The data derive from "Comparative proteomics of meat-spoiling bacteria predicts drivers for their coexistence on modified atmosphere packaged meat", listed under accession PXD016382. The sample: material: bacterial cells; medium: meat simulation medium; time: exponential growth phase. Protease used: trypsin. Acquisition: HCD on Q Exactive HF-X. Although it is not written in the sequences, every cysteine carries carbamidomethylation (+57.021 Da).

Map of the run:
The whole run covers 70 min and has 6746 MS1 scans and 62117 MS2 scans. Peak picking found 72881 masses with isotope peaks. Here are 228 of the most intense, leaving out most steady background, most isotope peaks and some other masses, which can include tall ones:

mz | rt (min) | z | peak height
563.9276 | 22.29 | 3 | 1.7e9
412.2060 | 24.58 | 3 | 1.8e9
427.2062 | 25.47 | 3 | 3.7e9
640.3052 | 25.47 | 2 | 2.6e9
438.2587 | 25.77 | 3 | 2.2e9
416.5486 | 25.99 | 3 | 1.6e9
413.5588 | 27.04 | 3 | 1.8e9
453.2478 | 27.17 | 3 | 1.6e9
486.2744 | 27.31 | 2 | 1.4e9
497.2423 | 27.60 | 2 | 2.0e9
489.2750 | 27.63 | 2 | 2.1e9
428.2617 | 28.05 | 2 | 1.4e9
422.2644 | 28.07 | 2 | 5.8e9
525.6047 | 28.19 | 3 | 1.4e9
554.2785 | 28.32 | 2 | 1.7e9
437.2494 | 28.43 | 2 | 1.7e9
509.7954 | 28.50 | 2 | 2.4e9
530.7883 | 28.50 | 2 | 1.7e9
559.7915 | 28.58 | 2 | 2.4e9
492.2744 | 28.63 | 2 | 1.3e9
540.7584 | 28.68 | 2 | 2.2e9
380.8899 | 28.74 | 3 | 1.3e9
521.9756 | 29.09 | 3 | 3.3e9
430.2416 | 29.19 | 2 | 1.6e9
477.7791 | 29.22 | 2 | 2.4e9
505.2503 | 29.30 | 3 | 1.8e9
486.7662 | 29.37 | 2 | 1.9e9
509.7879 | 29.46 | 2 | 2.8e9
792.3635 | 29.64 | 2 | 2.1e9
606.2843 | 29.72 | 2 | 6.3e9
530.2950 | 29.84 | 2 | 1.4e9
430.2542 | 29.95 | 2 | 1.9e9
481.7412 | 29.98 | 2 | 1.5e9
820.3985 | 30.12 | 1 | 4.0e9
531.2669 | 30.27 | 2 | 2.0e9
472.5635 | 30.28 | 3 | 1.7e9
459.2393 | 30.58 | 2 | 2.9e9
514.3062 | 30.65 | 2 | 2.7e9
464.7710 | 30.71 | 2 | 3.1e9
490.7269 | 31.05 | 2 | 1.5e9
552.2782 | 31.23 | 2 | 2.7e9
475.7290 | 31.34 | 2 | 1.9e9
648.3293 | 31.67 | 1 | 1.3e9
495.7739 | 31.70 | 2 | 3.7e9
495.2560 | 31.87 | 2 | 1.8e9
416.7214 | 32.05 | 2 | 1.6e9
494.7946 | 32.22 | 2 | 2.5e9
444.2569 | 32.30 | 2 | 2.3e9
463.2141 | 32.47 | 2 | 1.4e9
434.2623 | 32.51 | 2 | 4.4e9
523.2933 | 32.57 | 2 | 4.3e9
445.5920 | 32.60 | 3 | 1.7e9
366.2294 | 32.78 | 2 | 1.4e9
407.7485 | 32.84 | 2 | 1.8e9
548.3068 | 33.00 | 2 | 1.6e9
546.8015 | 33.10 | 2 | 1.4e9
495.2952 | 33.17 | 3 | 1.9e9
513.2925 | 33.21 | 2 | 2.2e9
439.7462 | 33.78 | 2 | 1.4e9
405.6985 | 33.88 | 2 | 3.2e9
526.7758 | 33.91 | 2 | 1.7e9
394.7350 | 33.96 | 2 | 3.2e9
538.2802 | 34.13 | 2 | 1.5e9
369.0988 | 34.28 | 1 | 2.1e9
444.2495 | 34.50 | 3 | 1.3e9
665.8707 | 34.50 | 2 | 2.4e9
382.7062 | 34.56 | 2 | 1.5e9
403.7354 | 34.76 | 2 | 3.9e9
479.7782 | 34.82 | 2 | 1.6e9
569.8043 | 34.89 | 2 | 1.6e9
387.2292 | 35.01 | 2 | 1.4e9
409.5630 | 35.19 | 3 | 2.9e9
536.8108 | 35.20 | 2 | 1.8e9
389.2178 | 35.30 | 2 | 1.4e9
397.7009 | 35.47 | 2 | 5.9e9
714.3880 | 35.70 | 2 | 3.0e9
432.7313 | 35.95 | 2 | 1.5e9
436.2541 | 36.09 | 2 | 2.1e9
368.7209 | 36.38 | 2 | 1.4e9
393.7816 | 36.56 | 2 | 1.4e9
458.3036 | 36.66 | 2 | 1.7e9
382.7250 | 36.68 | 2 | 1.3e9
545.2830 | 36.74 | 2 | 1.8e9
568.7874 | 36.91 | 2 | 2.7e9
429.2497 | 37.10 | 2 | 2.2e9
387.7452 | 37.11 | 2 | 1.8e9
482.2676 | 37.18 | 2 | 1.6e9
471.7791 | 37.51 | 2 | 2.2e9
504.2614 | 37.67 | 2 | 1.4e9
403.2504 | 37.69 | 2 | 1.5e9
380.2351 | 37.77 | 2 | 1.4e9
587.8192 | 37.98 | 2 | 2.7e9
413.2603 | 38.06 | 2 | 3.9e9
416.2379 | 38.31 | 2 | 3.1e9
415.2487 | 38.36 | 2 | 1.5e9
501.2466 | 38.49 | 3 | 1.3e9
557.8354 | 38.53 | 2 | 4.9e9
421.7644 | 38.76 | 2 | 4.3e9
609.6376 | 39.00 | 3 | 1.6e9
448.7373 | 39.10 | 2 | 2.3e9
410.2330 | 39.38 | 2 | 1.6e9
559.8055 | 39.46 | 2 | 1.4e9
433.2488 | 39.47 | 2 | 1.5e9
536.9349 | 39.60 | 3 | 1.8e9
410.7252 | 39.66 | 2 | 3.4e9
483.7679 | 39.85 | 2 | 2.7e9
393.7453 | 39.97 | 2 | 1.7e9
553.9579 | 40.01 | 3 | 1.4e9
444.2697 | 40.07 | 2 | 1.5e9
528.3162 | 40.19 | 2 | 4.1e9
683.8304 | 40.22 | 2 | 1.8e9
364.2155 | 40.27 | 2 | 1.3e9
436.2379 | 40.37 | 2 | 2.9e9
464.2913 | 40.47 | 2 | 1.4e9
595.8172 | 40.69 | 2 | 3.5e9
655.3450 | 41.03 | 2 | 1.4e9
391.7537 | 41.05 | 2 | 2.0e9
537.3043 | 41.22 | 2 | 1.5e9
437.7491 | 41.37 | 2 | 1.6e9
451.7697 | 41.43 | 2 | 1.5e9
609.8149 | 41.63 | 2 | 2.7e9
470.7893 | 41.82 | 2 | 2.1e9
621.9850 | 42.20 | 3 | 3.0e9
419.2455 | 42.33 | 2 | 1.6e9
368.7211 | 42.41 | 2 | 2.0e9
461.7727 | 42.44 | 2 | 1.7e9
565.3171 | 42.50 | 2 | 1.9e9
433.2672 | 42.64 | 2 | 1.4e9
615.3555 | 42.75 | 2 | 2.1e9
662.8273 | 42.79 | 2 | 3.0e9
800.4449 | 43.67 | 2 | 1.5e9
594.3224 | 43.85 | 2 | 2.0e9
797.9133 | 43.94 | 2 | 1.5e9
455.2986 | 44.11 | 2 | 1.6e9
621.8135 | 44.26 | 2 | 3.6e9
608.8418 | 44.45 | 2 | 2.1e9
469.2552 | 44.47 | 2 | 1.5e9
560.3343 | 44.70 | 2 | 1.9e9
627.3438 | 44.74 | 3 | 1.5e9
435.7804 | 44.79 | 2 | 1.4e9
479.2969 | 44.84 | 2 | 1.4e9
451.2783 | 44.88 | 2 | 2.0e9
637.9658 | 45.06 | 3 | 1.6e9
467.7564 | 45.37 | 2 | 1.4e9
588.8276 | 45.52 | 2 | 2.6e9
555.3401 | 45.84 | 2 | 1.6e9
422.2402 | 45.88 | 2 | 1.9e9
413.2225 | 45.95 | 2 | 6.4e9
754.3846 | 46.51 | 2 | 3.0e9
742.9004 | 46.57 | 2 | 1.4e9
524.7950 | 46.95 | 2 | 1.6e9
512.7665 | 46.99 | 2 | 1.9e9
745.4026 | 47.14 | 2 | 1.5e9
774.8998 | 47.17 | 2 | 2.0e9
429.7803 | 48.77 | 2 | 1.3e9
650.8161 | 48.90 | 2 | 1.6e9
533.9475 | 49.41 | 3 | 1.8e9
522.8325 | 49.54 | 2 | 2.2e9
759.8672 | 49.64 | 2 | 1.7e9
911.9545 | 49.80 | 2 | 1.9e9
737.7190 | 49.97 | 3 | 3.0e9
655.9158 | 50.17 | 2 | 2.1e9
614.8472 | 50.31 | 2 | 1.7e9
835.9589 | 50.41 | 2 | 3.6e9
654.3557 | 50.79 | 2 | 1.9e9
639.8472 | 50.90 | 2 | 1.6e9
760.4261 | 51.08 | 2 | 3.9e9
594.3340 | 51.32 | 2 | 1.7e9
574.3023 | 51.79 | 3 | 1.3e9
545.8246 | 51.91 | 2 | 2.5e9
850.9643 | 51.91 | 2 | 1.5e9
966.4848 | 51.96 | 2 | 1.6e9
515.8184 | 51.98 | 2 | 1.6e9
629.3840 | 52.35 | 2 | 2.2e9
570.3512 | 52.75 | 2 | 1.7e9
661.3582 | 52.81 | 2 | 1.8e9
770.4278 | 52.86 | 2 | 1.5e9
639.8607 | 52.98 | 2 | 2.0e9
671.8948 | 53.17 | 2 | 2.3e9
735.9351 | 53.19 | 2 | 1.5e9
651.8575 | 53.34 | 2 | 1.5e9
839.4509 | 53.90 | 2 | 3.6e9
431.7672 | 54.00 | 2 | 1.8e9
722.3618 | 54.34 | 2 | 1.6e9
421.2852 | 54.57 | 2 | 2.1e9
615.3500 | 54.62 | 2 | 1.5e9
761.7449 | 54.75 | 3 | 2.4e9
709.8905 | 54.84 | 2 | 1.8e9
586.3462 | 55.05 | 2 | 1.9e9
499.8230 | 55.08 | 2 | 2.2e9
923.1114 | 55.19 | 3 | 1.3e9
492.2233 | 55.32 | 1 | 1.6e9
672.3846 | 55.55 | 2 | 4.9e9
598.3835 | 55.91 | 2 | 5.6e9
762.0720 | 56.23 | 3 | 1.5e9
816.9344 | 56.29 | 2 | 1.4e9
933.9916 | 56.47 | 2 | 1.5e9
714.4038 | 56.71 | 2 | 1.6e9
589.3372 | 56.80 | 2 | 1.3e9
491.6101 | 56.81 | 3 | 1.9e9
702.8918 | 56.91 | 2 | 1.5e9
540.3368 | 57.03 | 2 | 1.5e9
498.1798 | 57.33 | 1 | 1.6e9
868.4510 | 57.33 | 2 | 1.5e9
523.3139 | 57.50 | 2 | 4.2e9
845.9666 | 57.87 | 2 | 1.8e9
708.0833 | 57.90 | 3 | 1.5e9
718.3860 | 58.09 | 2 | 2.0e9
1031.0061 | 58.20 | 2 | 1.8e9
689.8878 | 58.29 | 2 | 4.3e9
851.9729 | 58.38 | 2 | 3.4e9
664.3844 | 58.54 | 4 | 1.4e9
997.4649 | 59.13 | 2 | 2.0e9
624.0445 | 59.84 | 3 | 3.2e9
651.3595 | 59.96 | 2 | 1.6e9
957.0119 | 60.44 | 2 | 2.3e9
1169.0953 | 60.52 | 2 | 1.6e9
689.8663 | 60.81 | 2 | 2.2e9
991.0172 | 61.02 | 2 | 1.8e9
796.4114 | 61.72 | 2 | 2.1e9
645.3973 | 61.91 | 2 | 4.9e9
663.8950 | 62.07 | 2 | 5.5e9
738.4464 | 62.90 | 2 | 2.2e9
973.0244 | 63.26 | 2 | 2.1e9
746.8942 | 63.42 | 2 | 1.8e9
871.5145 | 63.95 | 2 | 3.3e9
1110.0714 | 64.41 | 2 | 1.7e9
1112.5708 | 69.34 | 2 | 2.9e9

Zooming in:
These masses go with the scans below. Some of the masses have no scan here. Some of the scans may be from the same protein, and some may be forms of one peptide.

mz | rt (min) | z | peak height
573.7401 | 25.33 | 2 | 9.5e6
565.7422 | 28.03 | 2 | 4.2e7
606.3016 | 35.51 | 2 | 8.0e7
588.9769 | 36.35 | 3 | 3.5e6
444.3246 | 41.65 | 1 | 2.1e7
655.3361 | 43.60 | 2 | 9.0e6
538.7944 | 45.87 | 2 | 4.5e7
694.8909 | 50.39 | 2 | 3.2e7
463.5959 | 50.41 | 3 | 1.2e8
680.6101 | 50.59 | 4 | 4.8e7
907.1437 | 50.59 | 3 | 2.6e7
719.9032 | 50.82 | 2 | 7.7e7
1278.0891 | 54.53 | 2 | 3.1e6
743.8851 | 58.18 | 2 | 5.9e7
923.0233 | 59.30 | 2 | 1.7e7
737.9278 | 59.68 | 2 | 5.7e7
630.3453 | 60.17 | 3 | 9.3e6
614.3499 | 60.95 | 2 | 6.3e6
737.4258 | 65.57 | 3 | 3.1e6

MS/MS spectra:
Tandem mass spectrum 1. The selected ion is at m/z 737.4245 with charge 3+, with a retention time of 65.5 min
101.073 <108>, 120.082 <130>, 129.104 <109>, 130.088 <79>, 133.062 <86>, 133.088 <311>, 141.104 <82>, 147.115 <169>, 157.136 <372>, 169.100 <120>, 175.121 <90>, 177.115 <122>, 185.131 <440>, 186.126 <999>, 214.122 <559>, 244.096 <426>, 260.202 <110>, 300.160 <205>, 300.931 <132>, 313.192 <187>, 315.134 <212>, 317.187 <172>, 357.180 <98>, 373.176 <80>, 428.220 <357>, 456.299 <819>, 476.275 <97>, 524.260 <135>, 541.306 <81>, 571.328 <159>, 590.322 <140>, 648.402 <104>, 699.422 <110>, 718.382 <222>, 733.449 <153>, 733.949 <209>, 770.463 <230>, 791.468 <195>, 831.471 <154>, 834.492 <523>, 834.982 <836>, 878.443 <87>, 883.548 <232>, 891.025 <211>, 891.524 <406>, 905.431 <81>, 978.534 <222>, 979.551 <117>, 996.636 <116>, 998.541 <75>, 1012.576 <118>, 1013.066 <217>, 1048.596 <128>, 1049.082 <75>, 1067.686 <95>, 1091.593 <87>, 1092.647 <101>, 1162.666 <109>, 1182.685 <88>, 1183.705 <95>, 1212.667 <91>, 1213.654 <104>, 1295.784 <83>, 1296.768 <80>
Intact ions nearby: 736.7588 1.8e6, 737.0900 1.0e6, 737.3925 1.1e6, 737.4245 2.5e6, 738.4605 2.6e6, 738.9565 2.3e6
Fragment assignments:
| m/z | ion |
|---|---|
| 101.07 | imm(Q) |
| 157.14 | a2+ |
| 175.12 | y1+ |
| 185.13 | b2+ |
| 300.16 | b3+ |
| 315.13 | int ADQ |
| 357.18 | int DQI |
| 373.18 | int ISDG |
| 428.22 | b4+ |
| 456.30 | y4+ |
| 541.31 | b5+ |
| 571.33 | y5+ |
| 648.40 | y12++ |
| 699.42 | y6+ |
| 733.45 | y14++ |
| 733.95 | y14++ 13C |
| 770.46 | y7+ |
| 883.55 | y8+ |
| 891.03 | y17++ |
| 891.52 | y17++ 13C |
| 996.64 | y9+ |
| 1012.58 | y19++ |
| 1295.78 | y12+ |
First choice: IADQISDGILDAILAKDPLAR picked at isotope +2
Match confidence: very high, 99%
From: S-adenosylmethionine synthase (metK, A0AAW8RH45)

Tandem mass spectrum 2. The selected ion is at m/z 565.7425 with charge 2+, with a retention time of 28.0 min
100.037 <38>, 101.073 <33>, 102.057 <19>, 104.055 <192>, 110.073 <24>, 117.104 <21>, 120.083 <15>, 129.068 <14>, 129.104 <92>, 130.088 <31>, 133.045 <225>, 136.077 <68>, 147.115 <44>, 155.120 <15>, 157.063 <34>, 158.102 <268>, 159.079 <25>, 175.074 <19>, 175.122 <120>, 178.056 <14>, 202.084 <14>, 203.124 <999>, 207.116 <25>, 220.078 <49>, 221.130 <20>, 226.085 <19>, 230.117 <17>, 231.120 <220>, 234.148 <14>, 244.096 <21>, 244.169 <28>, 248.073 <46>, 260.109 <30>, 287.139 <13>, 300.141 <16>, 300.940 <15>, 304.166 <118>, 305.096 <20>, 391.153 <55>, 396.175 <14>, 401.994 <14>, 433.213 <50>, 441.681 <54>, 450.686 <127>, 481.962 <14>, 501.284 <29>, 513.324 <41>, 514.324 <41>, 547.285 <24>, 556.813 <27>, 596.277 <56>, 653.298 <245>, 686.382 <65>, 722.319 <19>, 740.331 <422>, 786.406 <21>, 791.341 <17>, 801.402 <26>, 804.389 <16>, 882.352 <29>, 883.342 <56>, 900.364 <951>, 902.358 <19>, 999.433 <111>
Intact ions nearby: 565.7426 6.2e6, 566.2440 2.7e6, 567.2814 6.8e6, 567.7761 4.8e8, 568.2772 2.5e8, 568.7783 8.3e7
Fragment assignments:
| m/z | ion |
|---|---|
| 102.06 | imm(E) |
| 104.06 | imm(M) |
| 133.05 | imm(C(cam)) |
| 136.08 | imm(Y) |
| 175.12 | y1+ |
| 203.12 | a2+ |
| 220.08 | int CS-CO |
| 231.12 | b2+ |
| 248.07 | int CS |
| 260.11 | int VC |
| 287.14 | y2-NH3+ |
| 304.17 | y2+ |
| 305.10 | int CSG |
| 391.15 | b3+ |
| 433.21 | y3+ |
| 441.68 | y7-H2O++ |
| 450.69 | y7++ |
| 596.28 | y4+ |
| 653.30 | y5+ |
| 722.32 | y6-H2O+ |
| 740.33 | y6+ |
| 882.35 | y7-H2O+ |
| 883.34 | y7-NH3+ |
| 900.36 | y7+ |
| 999.43 | y8+ |
First choice: MVCSGYEER
Match confidence: very high, 99%
From: Acyl-CoA thioesterase (MX635_00830, A0AAW8R5C4)

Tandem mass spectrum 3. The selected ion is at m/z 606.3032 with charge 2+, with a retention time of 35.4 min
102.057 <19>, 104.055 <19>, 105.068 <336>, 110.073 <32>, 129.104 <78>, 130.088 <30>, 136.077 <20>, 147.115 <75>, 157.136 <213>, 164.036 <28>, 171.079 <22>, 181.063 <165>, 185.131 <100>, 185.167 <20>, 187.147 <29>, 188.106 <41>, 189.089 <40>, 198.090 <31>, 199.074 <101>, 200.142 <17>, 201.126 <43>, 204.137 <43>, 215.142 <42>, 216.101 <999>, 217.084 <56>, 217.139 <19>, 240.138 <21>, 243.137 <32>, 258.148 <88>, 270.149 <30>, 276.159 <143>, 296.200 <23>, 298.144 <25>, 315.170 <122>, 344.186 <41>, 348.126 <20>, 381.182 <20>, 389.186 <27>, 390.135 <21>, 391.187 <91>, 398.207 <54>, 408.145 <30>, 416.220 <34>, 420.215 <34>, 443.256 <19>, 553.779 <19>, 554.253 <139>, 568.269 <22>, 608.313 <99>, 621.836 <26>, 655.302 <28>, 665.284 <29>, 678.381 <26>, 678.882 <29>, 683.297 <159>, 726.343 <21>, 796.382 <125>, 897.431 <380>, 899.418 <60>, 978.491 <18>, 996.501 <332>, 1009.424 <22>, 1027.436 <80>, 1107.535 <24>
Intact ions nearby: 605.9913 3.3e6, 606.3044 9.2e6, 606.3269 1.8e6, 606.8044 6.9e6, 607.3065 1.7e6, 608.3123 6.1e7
Fragment assignments:
| m/z | ion |
|---|---|
| 102.06 | imm(E) |
| 129.10 | y1-H2O+ |
| 130.09 | y1-NH3+ |
| 136.08 | imm(Y) |
| 147.12 | y1+ |
| 187.15 | int TI-CO |
| 188.11 | a2+ |
| 198.09 | b2-H2O+ |
| 199.07 | b2-NH3+ |
| 201.13 | int VT |
| 215.14 | int TI |
| 216.10 | b2+ |
| 243.14 | int IE |
| 258.15 | y2-H2O+ |
| 276.16 | y2+ |
| 298.14 | b3-NH3+ |
| 315.17 | b3+ |
| 344.19 | int TIE |
| 390.14 | int EYD-H2O |
| 391.19 | y3+ |
| 398.21 | b4-H2O+ |
| 408.15 | int EYD |
| 416.22 | b4+ |
| 443.26 | int VTIE |
| 553.78 | y9-H2O++ |
| 554.25 | y4+ |
| 665.28 | y5-H2O+ |
| 683.30 | y5+ |
| 796.38 | y6+ |
| 897.43 | y7+ |
| 978.49 | y8-H2O+ |
| 996.50 | y8+ |
| 1107.54 | y9-NH3+ |
First choice: SQVTIEYDEK
Match confidence: very high, 99%
From: a variant or close relative of S-adenosylmethionine synthase (metK, A0AAW8RH45)
Likely also present: ALEGDASYEEK (2+, m/z 606.28): b2+ 185.13, y4+ 568.27, y5+ 655.30, y6+ 726.34, y9+ 1027.44

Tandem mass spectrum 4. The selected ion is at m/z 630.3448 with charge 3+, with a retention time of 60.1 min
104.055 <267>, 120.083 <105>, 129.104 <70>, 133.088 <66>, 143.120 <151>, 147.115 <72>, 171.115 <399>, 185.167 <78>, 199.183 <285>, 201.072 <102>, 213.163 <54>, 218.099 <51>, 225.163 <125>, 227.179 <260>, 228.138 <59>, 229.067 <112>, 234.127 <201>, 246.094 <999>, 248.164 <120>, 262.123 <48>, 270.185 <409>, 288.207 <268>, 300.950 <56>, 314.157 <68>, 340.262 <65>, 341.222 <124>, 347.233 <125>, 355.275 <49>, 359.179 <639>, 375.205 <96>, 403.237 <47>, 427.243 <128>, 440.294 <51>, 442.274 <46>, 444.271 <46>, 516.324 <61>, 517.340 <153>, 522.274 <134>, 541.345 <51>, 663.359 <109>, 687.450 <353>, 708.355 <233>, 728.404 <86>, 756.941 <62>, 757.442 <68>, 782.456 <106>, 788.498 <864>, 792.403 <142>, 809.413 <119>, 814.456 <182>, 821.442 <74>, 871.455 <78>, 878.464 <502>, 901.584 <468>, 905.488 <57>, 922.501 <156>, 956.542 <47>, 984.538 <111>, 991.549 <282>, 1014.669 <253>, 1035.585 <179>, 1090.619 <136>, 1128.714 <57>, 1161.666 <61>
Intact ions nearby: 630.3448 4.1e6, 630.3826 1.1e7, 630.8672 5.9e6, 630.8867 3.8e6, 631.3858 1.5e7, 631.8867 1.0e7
Fragment assignments:
| m/z | ion |
|---|---|
| 104.06 | imm(M) |
| 120.08 | imm(F) |
| 234.13 | a2+ |
| 262.12 | b2+ |
| 288.21 | y2+ |
| 403.24 | y3+ |
| 516.32 | y4+ |
| 663.36 | y5+ |
| 728.40 | y6-CH4SO+ |
| 756.94 | y13++ |
| 757.44 | y13++ 13C |
| 782.46 | y14-CH4SO++ |
| 792.40 | y6+ |
| 814.46 | y14++ |
| 871.46 | b8+ |
| 905.49 | y7+ |
| 956.54 | a9+ |
| 984.54 | b9+ |
First choice: NFDLRPAGIIEM[Oxidation]LDLR
Match confidence: very high, 99%
From: S-adenosylmethionine synthase (metK, A0AAW8RH45)
Likely also present: MNLLTGLGIVTK (2+, m/z 630.38): y1+ 147.12, b2+ 246.09, y2+ 248.16, y3+ 347.23, b3+ 359.18, y5+ 517.34, y7+ 687.45, y8+ 788.50, y9+ 901.58, y10+ 1014.67, y11+ 1128.71

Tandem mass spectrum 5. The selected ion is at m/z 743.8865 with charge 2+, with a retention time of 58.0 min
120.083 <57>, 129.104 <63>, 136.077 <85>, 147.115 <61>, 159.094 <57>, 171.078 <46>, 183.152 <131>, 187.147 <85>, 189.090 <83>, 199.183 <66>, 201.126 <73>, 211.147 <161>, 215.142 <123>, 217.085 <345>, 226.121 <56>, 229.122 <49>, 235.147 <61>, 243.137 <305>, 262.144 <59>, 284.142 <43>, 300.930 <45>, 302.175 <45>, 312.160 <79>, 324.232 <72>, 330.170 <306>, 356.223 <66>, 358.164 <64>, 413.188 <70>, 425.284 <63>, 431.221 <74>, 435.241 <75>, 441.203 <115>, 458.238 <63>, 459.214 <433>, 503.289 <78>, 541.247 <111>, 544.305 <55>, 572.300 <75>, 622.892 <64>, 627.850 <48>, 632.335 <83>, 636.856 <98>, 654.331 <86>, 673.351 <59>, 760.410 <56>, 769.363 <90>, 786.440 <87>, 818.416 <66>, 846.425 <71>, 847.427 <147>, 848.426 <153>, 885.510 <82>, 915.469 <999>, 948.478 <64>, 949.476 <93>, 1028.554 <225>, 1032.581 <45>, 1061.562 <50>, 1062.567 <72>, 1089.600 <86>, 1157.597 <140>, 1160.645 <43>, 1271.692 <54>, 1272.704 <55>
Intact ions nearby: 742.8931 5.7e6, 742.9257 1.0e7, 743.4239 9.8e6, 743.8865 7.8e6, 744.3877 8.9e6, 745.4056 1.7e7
Fragment assignments:
| m/z | ion |
|---|---|
| 129.10 | y1-H2O+ |
| 147.12 | y1+ |
| 159.09 | imm(W) |
| 183.15 | int LP-CO |
| 189.09 | a2+ |
| 201.13 | int DI-CO |
| 211.15 | int LP |
| 215.14 | int IE-CO |
| 217.09 | b2+ |
| 229.12 | int DI |
| 243.14 | int IE |
| 262.14 | y2+ |
| 284.14 | int PW |
| 302.18 | a3+ |
| 312.16 | b3-H2O+ |
| 330.17 | b3+ |
| 356.22 | int IEL |
| 358.16 | int DIE |
| 413.19 | int PWE |
| 431.22 | a4+ |
| 441.20 | b4-H2O+ |
| 458.24 | y7++ |
| 459.21 | b4+ |
| 503.29 | y4+ |
| 541.25 | int PWEQ |
| 544.31 | a5+ |
| 572.30 | b5+ |
| 632.34 | y5+ |
| 654.33 | int PWEQL |
| 769.36 | int PWEQLD |
| 818.42 | y6+ |
| 915.47 | y7+ |
| 1028.55 | y8+ |
| 1157.60 | y9+ |
First choice: TDIELPWEQLDK
Match confidence: very high, 99%
From: S-adenosylmethionine synthase (metK, A0AAW8RH45)

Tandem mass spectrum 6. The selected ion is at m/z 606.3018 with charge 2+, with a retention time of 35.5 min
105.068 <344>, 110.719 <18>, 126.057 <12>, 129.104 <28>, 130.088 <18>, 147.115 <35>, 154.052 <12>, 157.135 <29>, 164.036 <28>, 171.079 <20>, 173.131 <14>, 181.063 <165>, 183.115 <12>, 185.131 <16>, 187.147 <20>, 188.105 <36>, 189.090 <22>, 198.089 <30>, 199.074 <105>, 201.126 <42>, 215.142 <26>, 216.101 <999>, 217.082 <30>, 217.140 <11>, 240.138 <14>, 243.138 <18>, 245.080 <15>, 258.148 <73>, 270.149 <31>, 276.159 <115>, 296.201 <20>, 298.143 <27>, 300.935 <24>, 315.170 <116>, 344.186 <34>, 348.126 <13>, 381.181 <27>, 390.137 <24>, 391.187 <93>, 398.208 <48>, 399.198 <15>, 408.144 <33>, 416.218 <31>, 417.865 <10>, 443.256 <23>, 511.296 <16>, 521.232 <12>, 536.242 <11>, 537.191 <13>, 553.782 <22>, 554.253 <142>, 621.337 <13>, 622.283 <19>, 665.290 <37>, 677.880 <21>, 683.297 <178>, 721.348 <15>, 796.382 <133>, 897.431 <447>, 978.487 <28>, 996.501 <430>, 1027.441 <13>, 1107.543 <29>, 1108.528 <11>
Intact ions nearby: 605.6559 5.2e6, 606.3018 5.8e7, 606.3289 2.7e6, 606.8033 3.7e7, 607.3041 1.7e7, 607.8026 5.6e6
The same precursor as scan 3 and at about the same time. Recurring here: that scan's y1+, y2+, y3+, y4+, y5+, y6+, y7+ and y8+.
Fragment assignments:
| m/z | ion |
|---|---|
| 129.10 | y1-H2O+ |
| 130.09 | y1-NH3+ |
| 147.12 | y1+ |
| 173.13 | int VT-CO |
| 183.12 | int VT-H2O |
| 187.15 | int TI-CO |
| 188.11 | a2+ |
| 198.09 | b2-H2O+ |
| 199.07 | b2-NH3+ |
| 201.13 | int VT |
| 215.14 | int TI |
| 216.10 | b2+ |
| 243.14 | int IE |
| 245.08 | int DE |
| 258.15 | y2-H2O+ |
| 276.16 | y2+ |
| 298.14 | b3-NH3+ |
| 315.17 | b3+ |
| 344.19 | int TIE |
| 390.14 | int EYD-H2O |
| 391.19 | y3+ |
| 398.21 | b4-H2O+ |
| 408.14 | int EYD |
| 416.22 | b4+ |
| 443.26 | int VTIE |
| 511.30 | b5-H2O+ |
| 521.23 | int IEYD |
| 536.24 | y4-H2O+ |
| 537.19 | int EYDE |
| 553.78 | y9-H2O++ |
| 554.25 | y4+ |
| 665.29 | y5-H2O+ |
| 683.30 | y5+ |
| 796.38 | y6+ |
| 897.43 | y7+ |
| 978.49 | y8-H2O+ |
| 996.50 | y8+ |
| 1107.54 | y9-NH3+ |
First choice: SQVTIEYDEK
Match confidence: very high, 99%
From: a variant or close relative of S-adenosylmethionine synthase (metK, A0AAW8RH45)

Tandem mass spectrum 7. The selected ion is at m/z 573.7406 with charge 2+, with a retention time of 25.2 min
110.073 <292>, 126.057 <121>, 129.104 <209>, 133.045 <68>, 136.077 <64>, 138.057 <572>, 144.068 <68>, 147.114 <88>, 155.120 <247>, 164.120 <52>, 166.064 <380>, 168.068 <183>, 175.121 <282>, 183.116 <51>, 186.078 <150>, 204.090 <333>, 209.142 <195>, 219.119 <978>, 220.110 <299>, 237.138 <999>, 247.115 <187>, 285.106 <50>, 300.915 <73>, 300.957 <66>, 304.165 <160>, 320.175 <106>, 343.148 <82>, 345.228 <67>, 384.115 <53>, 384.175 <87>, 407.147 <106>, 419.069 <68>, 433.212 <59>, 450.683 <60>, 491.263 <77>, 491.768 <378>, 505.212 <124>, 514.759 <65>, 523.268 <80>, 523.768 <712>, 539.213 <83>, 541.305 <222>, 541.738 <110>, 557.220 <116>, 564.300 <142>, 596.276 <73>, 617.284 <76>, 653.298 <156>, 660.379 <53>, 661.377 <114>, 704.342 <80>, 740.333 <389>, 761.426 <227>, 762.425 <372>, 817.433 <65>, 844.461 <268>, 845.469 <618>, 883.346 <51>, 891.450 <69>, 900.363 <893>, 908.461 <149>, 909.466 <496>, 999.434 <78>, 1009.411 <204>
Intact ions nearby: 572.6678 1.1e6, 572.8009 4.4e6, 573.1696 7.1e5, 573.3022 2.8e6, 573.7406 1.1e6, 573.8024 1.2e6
Relative to scan 2, the neutral mass is about 16.00 Da heavier. Shared peaks include that scan's y2+, y3+, y4+, y5+, y6+, y7+, y7++ and y8+. Moved by the same mass: scan 2's b2+ to 247.12, b3+ to 407.15.
Fragment assignments:
| m/z | ion |
|---|---|
| 133.05 | imm(C(cam)) |
| 136.08 | imm(Y) |
| 175.12 | y1+ |
| 183.12 | b2-CH4SO+ |
| 219.12 | a2+ |
| 247.12 | b2+ |
| 304.17 | y2+ |
| 343.15 | b3-CH4SO+ |
| 407.15 | b3+ |
| 433.21 | y3+ |
| 450.68 | y7++ |
| 541.74 | parent-CH4SO++ |
| 596.28 | y4+ |
| 653.30 | y5+ |
| 740.33 | y6+ |
| 883.35 | y7-NH3+ |
| 900.36 | y7+ |
| 999.43 | y8+ |
First choice: M[Oxidation]VCSGYEER
Match confidence: very high, 99%
From: Acyl-CoA thioesterase (MX635_00830, A0AAW8R5C4)
Likely also present: VHM[Oxidation]TSVEVAR (2+, m/z 572.80): b2+ 237.14, y3+ 345.23, b3+ 384.18, y6+ 660.38, y7+ 761.43, y8+ 908.46

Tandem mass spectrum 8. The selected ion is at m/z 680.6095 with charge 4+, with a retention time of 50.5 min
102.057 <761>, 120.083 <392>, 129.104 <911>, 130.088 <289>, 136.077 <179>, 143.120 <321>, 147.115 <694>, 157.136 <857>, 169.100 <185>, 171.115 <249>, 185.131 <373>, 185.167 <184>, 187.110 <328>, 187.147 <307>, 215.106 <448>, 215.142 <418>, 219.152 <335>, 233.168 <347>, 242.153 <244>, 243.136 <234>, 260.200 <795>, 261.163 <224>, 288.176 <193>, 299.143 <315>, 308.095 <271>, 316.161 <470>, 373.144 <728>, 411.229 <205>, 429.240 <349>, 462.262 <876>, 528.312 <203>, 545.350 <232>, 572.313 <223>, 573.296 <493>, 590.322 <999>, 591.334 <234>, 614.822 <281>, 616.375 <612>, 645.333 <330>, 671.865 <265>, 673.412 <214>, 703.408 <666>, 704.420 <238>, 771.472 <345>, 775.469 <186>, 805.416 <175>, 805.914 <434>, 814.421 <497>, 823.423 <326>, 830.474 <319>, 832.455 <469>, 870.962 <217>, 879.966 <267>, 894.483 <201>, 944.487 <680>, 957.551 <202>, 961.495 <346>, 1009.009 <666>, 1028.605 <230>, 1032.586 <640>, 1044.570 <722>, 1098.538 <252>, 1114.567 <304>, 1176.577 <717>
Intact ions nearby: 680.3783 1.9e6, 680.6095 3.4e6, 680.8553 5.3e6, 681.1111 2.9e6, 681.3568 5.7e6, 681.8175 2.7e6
Fragment assignments:
| m/z | ion |
|---|---|
| 102.06 | imm(E) |
| 129.10 | y1-H2O+ |
| 130.09 | y1-NH3+ |
| 147.12 | y1+ |
| 187.11 | a2+ |
| 215.11 | b2+ |
| 260.20 | y2+ |
| 411.23 | b4-H2O+ |
| 429.24 | b4+ |
| 462.26 | y4+ |
| 528.31 | b5+ |
| 572.31 | y5-H2O+ |
| 573.30 | y5-NH3+ |
| 590.32 | y5+ |
| 703.41 | y6+ |
| 814.42 | b15-H2O++ |
| 823.42 | b15++ |
| 832.46 | y7+ |
| 870.96 | b16-H2O++ |
| 879.97 | b16++ |
| 944.49 | b17++ |
| 961.50 | y8+ |
| 1009.01 | b18++ |
First choice: VDTIVISTQHHPDTTLEELQSDIK
Match confidence: high, 90%
From: S-adenosylmethionine synthase (metK, A0AAW8RH45)

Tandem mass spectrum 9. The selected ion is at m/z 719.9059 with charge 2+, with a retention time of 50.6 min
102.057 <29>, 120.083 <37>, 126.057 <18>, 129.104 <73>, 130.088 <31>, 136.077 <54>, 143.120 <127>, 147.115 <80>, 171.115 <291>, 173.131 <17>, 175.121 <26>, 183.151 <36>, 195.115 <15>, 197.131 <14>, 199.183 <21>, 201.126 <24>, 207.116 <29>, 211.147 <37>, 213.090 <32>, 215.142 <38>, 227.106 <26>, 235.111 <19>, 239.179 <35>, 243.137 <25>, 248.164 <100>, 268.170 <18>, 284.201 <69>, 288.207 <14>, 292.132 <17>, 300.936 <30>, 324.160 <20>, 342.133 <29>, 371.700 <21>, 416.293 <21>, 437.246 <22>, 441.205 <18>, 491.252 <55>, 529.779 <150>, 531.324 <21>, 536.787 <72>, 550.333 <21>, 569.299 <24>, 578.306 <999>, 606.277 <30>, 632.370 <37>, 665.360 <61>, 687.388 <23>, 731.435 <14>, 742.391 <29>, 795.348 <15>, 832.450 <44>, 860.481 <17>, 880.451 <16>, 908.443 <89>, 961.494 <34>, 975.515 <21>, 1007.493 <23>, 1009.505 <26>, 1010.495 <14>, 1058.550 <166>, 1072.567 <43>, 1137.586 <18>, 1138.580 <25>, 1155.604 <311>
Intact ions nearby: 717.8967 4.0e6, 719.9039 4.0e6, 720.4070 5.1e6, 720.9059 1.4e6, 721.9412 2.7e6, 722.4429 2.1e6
Fragment assignments:
| m/z | ion |
|---|---|
| 102.06 | imm(E) |
| 129.10 | y1-H2O+ |
| 130.09 | y1-NH3+ |
| 143.12 | a2+ |
| 147.12 | y1+ |
| 171.12 | b2+ |
| 183.15 | int IP-CO |
| 195.12 | int PP |
| 211.15 | int IP |
| 215.14 | int EL-CO |
| 227.11 | int PE |
| 243.14 | int EL |
| 248.16 | y2+ |
| 284.20 | b3+ |
| 324.16 | int PPE |
| 437.25 | int IPPE |
| 491.25 | y4+ |
| 529.78 | y9++ |
| 550.33 | int PPELL |
| 569.30 | y10-H2O++ |
| 578.31 | y10++ |
| 606.28 | y5+ |
| 665.36 | int PPELLD |
| 832.45 | y7+ |
| 961.49 | y8+ |
| 1058.55 | y9+ |
| 1137.59 | y10-H2O+ |
| 1138.58 | y10-NH3+ |
| 1155.60 | y10+ |
First choice: AVIPPELLDNETK
Match confidence: very high, 99%
From: S-adenosylmethionine synthase (metK, A0AAW8RH45)

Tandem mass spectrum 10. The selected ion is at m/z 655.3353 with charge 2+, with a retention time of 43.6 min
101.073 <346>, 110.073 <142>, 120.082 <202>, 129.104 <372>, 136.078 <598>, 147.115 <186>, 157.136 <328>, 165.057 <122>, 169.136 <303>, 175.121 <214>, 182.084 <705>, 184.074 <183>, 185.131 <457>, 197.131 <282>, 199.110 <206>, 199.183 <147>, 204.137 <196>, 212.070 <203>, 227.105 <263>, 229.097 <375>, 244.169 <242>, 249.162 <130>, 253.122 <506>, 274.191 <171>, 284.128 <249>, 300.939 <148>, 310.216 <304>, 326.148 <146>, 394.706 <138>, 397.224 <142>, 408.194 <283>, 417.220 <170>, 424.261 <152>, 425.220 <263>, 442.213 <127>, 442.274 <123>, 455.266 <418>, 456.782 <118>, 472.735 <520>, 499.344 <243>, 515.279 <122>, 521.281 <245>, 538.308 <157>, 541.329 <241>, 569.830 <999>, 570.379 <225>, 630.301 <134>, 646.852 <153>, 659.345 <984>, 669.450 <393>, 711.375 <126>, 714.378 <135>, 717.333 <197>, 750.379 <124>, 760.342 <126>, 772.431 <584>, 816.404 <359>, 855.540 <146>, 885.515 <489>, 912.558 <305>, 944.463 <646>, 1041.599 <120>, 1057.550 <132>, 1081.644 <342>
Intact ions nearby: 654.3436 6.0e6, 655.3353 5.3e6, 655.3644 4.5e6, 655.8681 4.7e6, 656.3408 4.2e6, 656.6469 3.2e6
Fragment assignments:
| m/z | ion |
|---|---|
| 101.07 | imm(Q) |
| 136.08 | imm(Y) |
| 157.14 | a2+ |
| 182.08 | y1+ |
| 185.13 | b2+ |
| 253.12 | y2+ |
| 472.74 | b8++ |
| 717.33 | b6+ |
| 816.40 | b7+ |
| 944.46 | b8+ |
| 1057.55 | b9+ |
First choice: LADKCEVQLAY
Match confidence: very high, 99%
From: S-adenosylmethionine synthase (metK, A0AAW8RH45)

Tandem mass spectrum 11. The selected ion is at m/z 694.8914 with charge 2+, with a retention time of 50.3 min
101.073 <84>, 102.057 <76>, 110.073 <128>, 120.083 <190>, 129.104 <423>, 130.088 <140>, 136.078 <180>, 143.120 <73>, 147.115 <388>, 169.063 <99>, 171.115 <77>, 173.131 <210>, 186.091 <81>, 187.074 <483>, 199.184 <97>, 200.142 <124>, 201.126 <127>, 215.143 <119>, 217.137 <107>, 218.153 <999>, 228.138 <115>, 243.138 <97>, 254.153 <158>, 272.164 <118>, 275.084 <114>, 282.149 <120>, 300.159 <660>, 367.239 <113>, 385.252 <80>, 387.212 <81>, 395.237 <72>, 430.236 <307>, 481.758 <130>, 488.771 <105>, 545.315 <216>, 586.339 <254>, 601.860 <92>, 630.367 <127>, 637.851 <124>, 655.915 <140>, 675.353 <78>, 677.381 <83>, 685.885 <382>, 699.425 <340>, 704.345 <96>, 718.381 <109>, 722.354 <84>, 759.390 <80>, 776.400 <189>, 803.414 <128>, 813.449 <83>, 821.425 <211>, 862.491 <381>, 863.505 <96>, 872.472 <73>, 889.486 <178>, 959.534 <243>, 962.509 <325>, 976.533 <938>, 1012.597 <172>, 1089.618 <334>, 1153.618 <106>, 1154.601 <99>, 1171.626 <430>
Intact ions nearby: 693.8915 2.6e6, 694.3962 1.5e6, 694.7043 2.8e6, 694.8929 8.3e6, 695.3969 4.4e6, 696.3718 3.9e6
Fragment assignments:
| m/z | ion |
|---|---|
| 102.06 | a1+ |
| 129.10 | y1-H2O+ |
| 130.09 | y1-NH3+ |
| 136.08 | imm(Y) |
| 143.12 | int GL-CO |
| 147.12 | y1+ |
| 169.06 | b2-H2O+ |
| 171.12 | int GL |
| 187.07 | b2+ |
| 200.14 | y2-H2O+ |
| 201.13 | y2-NH3+ |
| 218.15 | y2+ |
| 228.14 | int LN |
| 272.16 | a3+ |
| 282.15 | b3-H2O+ |
| 300.16 | b3+ |
| 395.24 | b4-H2O+ |
| 430.24 | y4+ |
| 488.77 | y8++ |
| 545.32 | y9++ |
| 586.34 | y5+ |
| 601.86 | y10++ |
| 630.37 | y11++ |
| 685.89 | parent-H2O++ |
| 699.43 | y6+ |
| 862.49 | y7+ |
| 976.53 | y8+ |
| 1089.62 | y9+ |
| 1153.62 | b10-H2O+ |
| 1154.60 | b10-NH3+ |
| 1171.63 | b10+ |
First choice: EGLLNYLRPDAK
Match confidence: very high, 99%
From: S-adenosylmethionine synthase (metK, A0AAW8RH45)

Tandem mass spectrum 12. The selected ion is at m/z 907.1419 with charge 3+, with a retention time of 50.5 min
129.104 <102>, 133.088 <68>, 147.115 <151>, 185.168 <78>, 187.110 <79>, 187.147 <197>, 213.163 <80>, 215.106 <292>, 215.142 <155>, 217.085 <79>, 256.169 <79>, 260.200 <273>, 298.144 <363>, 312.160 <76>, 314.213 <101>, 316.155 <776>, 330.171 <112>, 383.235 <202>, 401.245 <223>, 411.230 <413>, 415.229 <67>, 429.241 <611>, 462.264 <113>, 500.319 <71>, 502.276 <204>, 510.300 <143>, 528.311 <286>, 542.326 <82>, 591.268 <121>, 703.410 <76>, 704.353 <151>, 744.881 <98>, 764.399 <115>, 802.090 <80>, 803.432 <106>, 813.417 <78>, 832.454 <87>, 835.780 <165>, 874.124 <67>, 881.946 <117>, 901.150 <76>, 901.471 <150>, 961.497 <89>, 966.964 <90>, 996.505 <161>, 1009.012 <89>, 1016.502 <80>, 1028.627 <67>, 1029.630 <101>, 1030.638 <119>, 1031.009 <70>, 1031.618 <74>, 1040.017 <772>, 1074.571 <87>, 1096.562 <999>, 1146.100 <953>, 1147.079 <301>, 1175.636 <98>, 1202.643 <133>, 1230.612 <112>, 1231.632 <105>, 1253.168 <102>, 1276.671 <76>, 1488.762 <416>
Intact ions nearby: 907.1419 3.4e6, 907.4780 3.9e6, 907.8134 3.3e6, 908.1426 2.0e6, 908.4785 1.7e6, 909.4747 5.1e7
The same neutral mass as scan 8, in a different charge state and at about the same time. Recurring here: that scan's b5+, b18++, y1+, y2+, y4+, y6+, y7+ and y8+.
Fragment assignments:
| m/z | ion |
|---|---|
| 129.10 | y1-H2O+ |
| 147.12 | y1+ |
| 185.17 | int IV-CO |
| 187.11 | a2+ |
| 187.15 | int TI-CO |
| 213.16 | int IV |
| 215.11 | b2+ |
| 215.14 | int TI |
| 217.09 | int DT |
| 260.20 | y2+ |
| 298.14 | b3-H2O+ |
| 312.16 | int DTI-H2O |
| 314.21 | int TIV |
| 316.16 | b3+ |
| 330.17 | int DTI |
| 401.25 | a4+ |
| 411.23 | b4-H2O+ |
| 429.24 | b4+ |
| 462.26 | y4+ |
| 500.32 | a5+ |
| 510.30 | b5-H2O+ |
| 528.31 | b5+ |
| 703.41 | y6+ |
| 744.88 | y13++ |
| 802.09 | y21+++ |
| 813.42 | y14++ |
| 832.45 | y7+ |
| 835.78 | y22+++ |
| 874.12 | y23+++ |
| 881.95 | y15++ |
| 901.15 | parent-H2O+++ |
| 901.47 | parent-NH3+++ |
| 961.50 | y8+ |
| 996.51 | y17++ |
| 1009.01 | b18++ |
| 1031.01 | y18-H2O++ |
| 1040.02 | y18++ |
| 1096.56 | y19++ |
| 1146.10 | y20++ |
| 1175.64 | y10+ |
| 1202.64 | y21++ |
| 1230.61 | b22++ |
| 1253.17 | y22++ |
| 1276.67 | y11+ |
| 1488.76 | y13+ |
First choice: VDTIVISTQHHPDTTLEELQSDIK
Match confidence: very high, 99%
From: S-adenosylmethionine synthase (metK, A0AAW8RH45)

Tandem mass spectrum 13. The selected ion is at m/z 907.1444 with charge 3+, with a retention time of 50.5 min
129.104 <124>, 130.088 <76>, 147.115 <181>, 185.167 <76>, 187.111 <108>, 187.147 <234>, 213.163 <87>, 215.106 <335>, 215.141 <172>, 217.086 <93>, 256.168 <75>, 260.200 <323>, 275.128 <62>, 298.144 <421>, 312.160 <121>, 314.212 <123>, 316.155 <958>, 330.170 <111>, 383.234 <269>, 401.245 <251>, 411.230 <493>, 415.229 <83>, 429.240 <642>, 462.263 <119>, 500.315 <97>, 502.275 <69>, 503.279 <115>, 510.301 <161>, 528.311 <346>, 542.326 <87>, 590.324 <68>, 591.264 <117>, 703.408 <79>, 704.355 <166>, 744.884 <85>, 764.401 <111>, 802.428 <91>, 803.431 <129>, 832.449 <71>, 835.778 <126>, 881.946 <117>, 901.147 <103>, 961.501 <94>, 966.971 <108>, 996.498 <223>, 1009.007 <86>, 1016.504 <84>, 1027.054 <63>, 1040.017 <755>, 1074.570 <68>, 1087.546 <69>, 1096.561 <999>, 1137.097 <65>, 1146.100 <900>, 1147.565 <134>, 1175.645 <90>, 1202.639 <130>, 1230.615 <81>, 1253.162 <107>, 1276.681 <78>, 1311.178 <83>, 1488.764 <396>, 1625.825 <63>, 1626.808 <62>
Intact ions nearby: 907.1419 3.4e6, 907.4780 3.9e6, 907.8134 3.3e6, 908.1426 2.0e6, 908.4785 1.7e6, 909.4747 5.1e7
Same neutral mass as scan 8, in a different charge state and at about the same time. The peaks in common include that scan's b18++, y1+, y2+, y4+, y5+, y6+, y7+ and y8+.
Fragment assignments:
| m/z | ion |
|---|---|
| 129.10 | y1-H2O+ |
| 130.09 | y1-NH3+ |
| 147.12 | y1+ |
| 185.17 | int IV-CO |
| 187.11 | a2+ |
| 187.15 | int TI-CO |
| 213.16 | int IV |
| 215.11 | b2+ |
| 215.14 | int TI |
| 217.09 | int DT |
| 260.20 | y2+ |
| 275.13 | int HH |
| 298.14 | b3-H2O+ |
| 312.16 | int DTI-H2O |
| 314.21 | int TIV |
| 316.16 | b3+ |
| 330.17 | int DTI |
| 401.25 | a4+ |
| 411.23 | b4-H2O+ |
| 429.24 | b4+ |
| 462.26 | y4+ |
| 500.32 | a5+ |
| 510.30 | b5-H2O+ |
| 528.31 | b5+ |
| 590.32 | y5+ |
| 703.41 | y6+ |
| 744.88 | y13++ |
| 832.45 | y7+ |
| 835.78 | y22+++ |
| 881.95 | y15++ |
| 901.15 | parent-H2O+++ |
| 961.50 | y8+ |
| 996.50 | y17++ |
| 1009.01 | b18++ |
| 1040.02 | y18++ |
| 1087.55 | y19-H2O++ |
| 1096.56 | y19++ |
| 1137.10 | y20-H2O++ |
| 1146.10 | y20++ |
| 1202.64 | y21++ |
| 1230.62 | b22++ |
| 1253.16 | y22++ |
| 1276.68 | y11+ |
| 1488.76 | y13+ |
| 1625.83 | y14+ |
First choice: VDTIVISTQHHPDTTLEELQSDIK
Match confidence: very high, 99%
From: S-adenosylmethionine synthase (metK, A0AAW8RH45)

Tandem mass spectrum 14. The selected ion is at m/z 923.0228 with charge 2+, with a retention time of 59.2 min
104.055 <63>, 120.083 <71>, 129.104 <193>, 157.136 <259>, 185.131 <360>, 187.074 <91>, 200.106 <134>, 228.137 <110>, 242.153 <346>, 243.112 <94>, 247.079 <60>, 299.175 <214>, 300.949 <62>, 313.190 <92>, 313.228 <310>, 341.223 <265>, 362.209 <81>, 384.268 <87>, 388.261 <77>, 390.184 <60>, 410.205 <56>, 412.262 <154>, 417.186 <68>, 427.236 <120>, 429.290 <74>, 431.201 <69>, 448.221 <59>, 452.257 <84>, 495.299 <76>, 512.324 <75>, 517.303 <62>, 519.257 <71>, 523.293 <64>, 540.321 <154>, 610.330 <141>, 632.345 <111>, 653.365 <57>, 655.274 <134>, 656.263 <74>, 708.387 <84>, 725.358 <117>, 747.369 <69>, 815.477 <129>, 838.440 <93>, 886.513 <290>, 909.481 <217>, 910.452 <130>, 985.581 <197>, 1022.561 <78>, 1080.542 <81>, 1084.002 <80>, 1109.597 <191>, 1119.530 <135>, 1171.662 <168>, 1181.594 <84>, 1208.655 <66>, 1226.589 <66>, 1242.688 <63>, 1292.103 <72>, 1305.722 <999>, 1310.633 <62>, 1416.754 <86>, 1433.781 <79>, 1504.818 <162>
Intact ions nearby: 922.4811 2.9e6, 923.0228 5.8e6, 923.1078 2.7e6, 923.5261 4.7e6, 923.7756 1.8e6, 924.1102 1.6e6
Fragment assignments:
| m/z | ion |
|---|---|
| 120.08 | imm(F) |
| 129.10 | y1-H2O+ |
| 157.14 | a2+ |
| 185.13 | b2+ |
| 200.11 | int AQ |
| 228.14 | int GVA |
| 242.15 | b3+ |
| 299.18 | int VAQ |
| 313.23 | a4+ |
| 341.22 | b4+ |
| 362.21 | y4+ |
| 384.27 | a5+ |
| 412.26 | b5+ |
| 512.32 | a6+ |
| 523.29 | b6-NH3+ |
| 540.32 | b6+ |
| 610.33 | y6+ |
| 653.37 | y13++ |
| 708.39 | y14-H2O++ |
| 725.36 | y7+ |
| 838.44 | y8+ |
| 909.48 | y9+ |
| 1022.56 | y10+ |
| 1109.60 | y11+ |
| 1305.72 | y13+ |
| 1416.75 | y14-NH3+ |
| 1433.78 | y14+ |
| 1504.82 | y15+ |
First choice: AIGVAQPVSIAIDTFGTGK
Match confidence: very high, 99%
From: S-adenosylmethionine synthase (metK, A0AAW8RH45)

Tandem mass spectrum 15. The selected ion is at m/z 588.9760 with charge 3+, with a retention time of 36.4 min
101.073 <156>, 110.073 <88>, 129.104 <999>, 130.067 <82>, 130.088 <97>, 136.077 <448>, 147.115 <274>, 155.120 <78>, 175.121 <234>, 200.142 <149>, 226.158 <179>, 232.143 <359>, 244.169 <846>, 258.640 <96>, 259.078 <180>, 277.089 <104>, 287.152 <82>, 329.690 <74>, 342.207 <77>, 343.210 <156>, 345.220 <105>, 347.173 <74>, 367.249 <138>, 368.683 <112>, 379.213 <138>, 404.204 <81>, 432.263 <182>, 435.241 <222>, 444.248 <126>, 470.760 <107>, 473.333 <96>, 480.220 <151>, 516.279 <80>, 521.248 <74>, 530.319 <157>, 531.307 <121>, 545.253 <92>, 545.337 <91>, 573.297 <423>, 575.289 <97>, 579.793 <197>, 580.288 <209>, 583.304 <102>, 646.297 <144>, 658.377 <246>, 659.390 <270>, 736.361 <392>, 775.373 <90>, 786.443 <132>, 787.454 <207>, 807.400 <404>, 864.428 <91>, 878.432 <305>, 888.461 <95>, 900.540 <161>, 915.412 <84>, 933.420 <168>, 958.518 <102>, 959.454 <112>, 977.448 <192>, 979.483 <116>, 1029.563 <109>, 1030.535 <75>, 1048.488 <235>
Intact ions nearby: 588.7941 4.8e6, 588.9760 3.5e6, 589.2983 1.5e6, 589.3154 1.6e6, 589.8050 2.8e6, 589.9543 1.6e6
Fragment assignments:
| m/z | ion |
|---|---|
| 101.07 | imm(Q) |
| 110.07 | imm(H) |
| 136.08 | imm(Y) |
| 175.12 | y1+ |
| 232.14 | y2+ |
| 258.64 | y4++ |
| 287.15 | y5++ |
| 329.69 | b5++ |
| 367.25 | b3+ |
| 368.68 | y6++ |
| 379.21 | y3+ |
| 404.20 | y7++ |
| 435.24 | b7-H2O++ |
| 444.25 | b7++ |
| 470.76 | b8-H2O++ |
| 516.28 | y4+ |
| 530.32 | b4+ |
| 573.30 | y5+ |
| 583.30 | parent-NH3+++ |
| 658.38 | b5+ |
| 736.36 | y6+ |
| 786.44 | b6+ |
| 807.40 | y7+ |
| 878.43 | y8+ |
| 958.52 | b8+ |
| 979.48 | y9+ |
| 1029.56 | b9+ |
First choice: RPIYQQTAAYGHFGR
Match confidence: very high, 99%
From: S-adenosylmethionine synthase (metK, A0AAW8RH45)

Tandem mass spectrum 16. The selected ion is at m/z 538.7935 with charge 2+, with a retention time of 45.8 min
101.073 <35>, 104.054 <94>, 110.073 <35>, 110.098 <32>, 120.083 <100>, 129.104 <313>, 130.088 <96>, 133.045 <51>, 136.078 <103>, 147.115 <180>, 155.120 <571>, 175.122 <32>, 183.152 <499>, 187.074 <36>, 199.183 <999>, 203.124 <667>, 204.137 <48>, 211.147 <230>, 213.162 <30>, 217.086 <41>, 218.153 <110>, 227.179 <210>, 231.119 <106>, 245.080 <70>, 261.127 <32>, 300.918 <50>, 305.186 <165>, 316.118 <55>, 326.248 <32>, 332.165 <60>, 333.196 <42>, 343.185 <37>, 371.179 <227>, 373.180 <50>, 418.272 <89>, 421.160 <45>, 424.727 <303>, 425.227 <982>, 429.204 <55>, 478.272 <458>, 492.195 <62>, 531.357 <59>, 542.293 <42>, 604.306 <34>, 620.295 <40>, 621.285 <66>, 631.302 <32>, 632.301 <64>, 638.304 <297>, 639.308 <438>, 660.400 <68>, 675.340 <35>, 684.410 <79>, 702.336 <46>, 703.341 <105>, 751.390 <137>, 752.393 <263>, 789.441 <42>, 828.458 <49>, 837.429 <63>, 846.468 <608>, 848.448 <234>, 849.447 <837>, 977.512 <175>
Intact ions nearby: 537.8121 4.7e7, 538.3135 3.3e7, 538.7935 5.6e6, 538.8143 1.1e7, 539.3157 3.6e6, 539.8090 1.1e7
Fragment assignments:
| m/z | ion |
|---|---|
| 104.05 | imm(M) |
| 129.10 | y1-H2O+ |
| 130.09 | y1-NH3+ |
| 147.12 | y1+ |
| 203.12 | a2+ |
| 204.14 | y2+ |
| 231.12 | b2+ |
| 305.19 | y3+ |
| 316.12 | int GEE |
| 418.27 | y4+ |
| 429.20 | int GEEL |
| 531.36 | y5+ |
| 660.40 | y6+ |
| 789.44 | y7+ |
| 828.46 | y8-H2O+ |
| 846.47 | y8+ |
| 977.51 | y9+ |
First choice: VMGEELLTGK
Match confidence: very high, 99%
From: Acyl-CoA thioesterase (MX635_00830, A0AAW8R5C4)
Likely also present: IIPLCPYAK (2+, m/z 537.81): y2+ 218.15, b2+ 227.18, y4+ 478.27, y5+ 638.30, y6+ 751.39, y7+ 848.45

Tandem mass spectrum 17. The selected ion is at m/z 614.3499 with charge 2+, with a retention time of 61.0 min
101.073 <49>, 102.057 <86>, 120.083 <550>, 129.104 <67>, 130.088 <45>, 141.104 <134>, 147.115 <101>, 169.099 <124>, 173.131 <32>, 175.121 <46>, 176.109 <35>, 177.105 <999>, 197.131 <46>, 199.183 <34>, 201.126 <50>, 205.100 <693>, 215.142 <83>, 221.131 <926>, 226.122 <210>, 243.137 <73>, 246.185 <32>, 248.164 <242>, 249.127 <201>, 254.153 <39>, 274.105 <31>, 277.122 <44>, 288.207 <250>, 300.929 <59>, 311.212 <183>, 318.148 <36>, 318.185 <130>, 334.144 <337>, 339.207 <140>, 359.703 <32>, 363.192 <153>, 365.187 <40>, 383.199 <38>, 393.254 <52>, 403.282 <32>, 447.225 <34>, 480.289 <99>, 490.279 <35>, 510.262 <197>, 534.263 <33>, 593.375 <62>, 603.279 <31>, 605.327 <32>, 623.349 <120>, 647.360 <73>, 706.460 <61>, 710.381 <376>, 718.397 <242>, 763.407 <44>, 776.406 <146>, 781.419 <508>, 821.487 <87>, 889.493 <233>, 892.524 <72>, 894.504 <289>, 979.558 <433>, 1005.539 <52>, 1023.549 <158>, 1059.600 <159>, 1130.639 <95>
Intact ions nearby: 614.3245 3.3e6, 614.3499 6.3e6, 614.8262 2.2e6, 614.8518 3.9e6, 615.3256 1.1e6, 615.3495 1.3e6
Fragment assignments:
| m/z | ion |
|---|---|
| 102.06 | imm(E) |
| 141.10 | a2+ |
| 169.10 | b2+ |
| 175.12 | y1+ |
| 226.12 | b3+ |
| 288.21 | y2+ |
| 311.21 | a4+ |
| 339.21 | b4+ |
| 647.36 | y5+ |
| 776.41 | y6+ |
| 889.49 | y7+ |
| 1059.60 | y9+ |
| 1130.64 | y10+ |
First choice: PAGIIEMLDLR
Match confidence: very high, 99%
From: S-adenosylmethionine synthase (metK, A0AAW8RH45)

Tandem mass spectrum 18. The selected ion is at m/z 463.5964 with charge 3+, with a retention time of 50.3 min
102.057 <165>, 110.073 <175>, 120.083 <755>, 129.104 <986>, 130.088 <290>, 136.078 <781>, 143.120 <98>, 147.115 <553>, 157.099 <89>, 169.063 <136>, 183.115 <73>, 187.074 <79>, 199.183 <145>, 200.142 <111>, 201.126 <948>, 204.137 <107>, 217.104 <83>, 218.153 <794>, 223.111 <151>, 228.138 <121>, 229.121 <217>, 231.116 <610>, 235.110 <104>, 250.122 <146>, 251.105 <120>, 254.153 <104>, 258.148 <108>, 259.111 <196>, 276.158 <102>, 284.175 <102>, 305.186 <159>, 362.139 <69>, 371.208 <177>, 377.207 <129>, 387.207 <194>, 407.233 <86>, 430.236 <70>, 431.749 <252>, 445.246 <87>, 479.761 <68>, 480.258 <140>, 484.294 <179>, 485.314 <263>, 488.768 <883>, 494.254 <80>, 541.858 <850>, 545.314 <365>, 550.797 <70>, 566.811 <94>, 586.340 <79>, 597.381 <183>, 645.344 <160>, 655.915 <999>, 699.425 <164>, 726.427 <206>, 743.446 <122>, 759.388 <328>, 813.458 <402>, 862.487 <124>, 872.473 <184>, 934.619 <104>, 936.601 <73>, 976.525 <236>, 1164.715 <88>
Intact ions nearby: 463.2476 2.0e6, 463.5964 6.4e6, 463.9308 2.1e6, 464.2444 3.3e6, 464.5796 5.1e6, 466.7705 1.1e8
Same neutral mass as scan 11, in a different charge state and at about the same time. Shared peaks include scan 11's y1+, y2+, y4+, y5+, y6+, y7+, y8++ and y9++.
Fragment assignments:
| m/z | ion |
|---|---|
| 102.06 | a1+ |
| 129.10 | y1-H2O+ |
| 130.09 | y1-NH3+ |
| 136.08 | imm(Y) |
| 147.12 | y1+ |
| 169.06 | b2-H2O+ |
| 187.07 | b2+ |
| 200.14 | y2-H2O+ |
| 201.13 | y2-NH3+ |
| 218.15 | y2+ |
| 430.24 | y4+ |
| 431.75 | y7++ |
| 479.76 | y8-H2O++ |
| 480.26 | y8-NH3++ |
| 488.77 | y8++ |
| 545.31 | y9++ |
| 586.34 | y5+ |
| 699.43 | y6+ |
| 862.49 | y7+ |
First choice: EGLLNYLRPDAK
Match confidence: very high, 99%
From: S-adenosylmethionine synthase (metK, A0AAW8RH45)

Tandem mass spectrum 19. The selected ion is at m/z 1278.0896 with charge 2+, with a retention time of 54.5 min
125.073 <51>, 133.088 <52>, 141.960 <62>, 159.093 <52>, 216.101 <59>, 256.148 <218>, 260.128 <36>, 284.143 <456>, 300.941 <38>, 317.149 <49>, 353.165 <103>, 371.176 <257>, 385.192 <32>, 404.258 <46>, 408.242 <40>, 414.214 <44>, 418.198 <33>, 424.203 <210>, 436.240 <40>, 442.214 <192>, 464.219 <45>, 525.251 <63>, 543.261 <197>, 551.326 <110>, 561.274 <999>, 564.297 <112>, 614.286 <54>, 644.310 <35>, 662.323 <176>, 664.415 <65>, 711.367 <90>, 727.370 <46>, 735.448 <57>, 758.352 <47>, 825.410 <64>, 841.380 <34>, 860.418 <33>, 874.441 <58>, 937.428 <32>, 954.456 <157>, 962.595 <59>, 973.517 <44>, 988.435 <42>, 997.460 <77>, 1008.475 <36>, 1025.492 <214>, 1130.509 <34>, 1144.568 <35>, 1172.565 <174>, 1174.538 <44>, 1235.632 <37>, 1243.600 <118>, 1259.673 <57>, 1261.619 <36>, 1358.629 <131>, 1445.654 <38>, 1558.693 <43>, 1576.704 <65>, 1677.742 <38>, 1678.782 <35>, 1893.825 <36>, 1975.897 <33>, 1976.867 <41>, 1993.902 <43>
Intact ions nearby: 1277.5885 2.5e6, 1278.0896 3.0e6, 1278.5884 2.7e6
Fragment assignments:
| m/z | ion |
|---|---|
| 159.09 | imm(W) |
| 216.10 | int TN |
| 256.15 | int PW-CO |
| 260.13 | y3-H2O+ |
| 284.14 | int PW |
| 317.15 | int TTN |
| 353.17 | int PWS-H2O |
| 371.18 | int PWS |
| 385.19 | int TPW |
| 408.24 | a4+ |
| 418.20 | int TTNT |
| 436.24 | b4+ |
| 442.21 | int PWSA |
| 464.22 | y4+ |
| 543.26 | y5-H2O+ |
| 561.27 | y5+ |
| 564.30 | b5+ |
| 644.31 | y6-H2O+ |
| 662.32 | y6+ |
| 711.37 | b6+ |
| 758.35 | y7-H2O+ |
| 825.41 | b7+ |
| 937.43 | b8-NH3+ |
| 954.46 | b8+ |
| 997.46 | b18++ |
| 1008.48 | b9-NH3+ |
| 1025.49 | b9+ |
| 1130.51 | b20-NH3++ |
| 1144.57 | a10+ |
| 1172.57 | b10+ |
| 1243.60 | b11+ |
| 1358.63 | b12+ |
| 1445.65 | b13+ |
| 1558.69 | b14-H2O+ |
| 1576.70 | b14+ |
| 1677.74 | b15+ |
| 1975.90 | b18-H2O+ |
| 1976.87 | b18-NH3+ |
| 1993.90 | b18+ |
First choice: IANHQFNEAFADSMTTNTPWSAT picked at isotope +1
Match confidence: very high, 99%
From: Acyl-CoA thioesterase (MX635_00830, A0AAW8R5C4)

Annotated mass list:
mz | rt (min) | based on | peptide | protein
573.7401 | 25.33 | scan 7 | M[Oxidation]VCSGYEER | Acyl-CoA thioesterase (A0AAW8R5C4)
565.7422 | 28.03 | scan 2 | MVCSGYEER | Acyl-CoA thioesterase (A0AAW8R5C4)
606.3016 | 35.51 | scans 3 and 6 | SQVTIEYDEK | a variant or close relative of metK
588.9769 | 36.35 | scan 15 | RPIYQQTAAYGHFGR | metK
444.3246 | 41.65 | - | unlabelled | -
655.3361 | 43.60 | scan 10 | LADKCEVQLAY | metK
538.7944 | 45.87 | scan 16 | VMGEELLTGK | Acyl-CoA thioesterase (A0AAW8R5C4)
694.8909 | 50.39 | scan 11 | EGLLNYLRPDAK | metK
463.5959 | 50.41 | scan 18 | EGLLNYLRPDAK | metK
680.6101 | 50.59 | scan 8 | VDTIVISTQHHPDTTLEELQSDIK | metK
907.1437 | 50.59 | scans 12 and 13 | VDTIVISTQHHPDTTLEELQSDIK | metK
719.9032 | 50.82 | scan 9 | AVIPPELLDNETK | metK
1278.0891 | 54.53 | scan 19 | IANHQFNEAFADSMTTNTPWSAT picked at isotope +1 | Acyl-CoA thioesterase (A0AAW8R5C4)
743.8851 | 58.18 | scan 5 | TDIELPWEQLDK | metK
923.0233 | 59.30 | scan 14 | AIGVAQPVSIAIDTFGTGK | metK
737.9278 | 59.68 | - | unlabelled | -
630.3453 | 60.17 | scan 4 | NFDLRPAGIIEM[Oxidation]LDLR | metK
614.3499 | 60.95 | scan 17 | PAGIIEMLDLR | metK
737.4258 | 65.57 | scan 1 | IADQISDGILDAILAKDPLAR picked at isotope +2 | metK

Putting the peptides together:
- Scans 1, 3, 4, 5, 6, 8, 9, 10, 11, 12, 13, 14, 15, 17 and 18: 11 peptides of S-adenosylmethionine synthase (metK, A0AAW8RH45) or of its close relatives.
- Scans 2, 7, 16 and 19: 3 peptides of Acyl-CoA thioesterase (MX635_00830, A0AAW8R5C4). These scans cover residues 99-108, 144-152 and 157-179 of its 179 residues.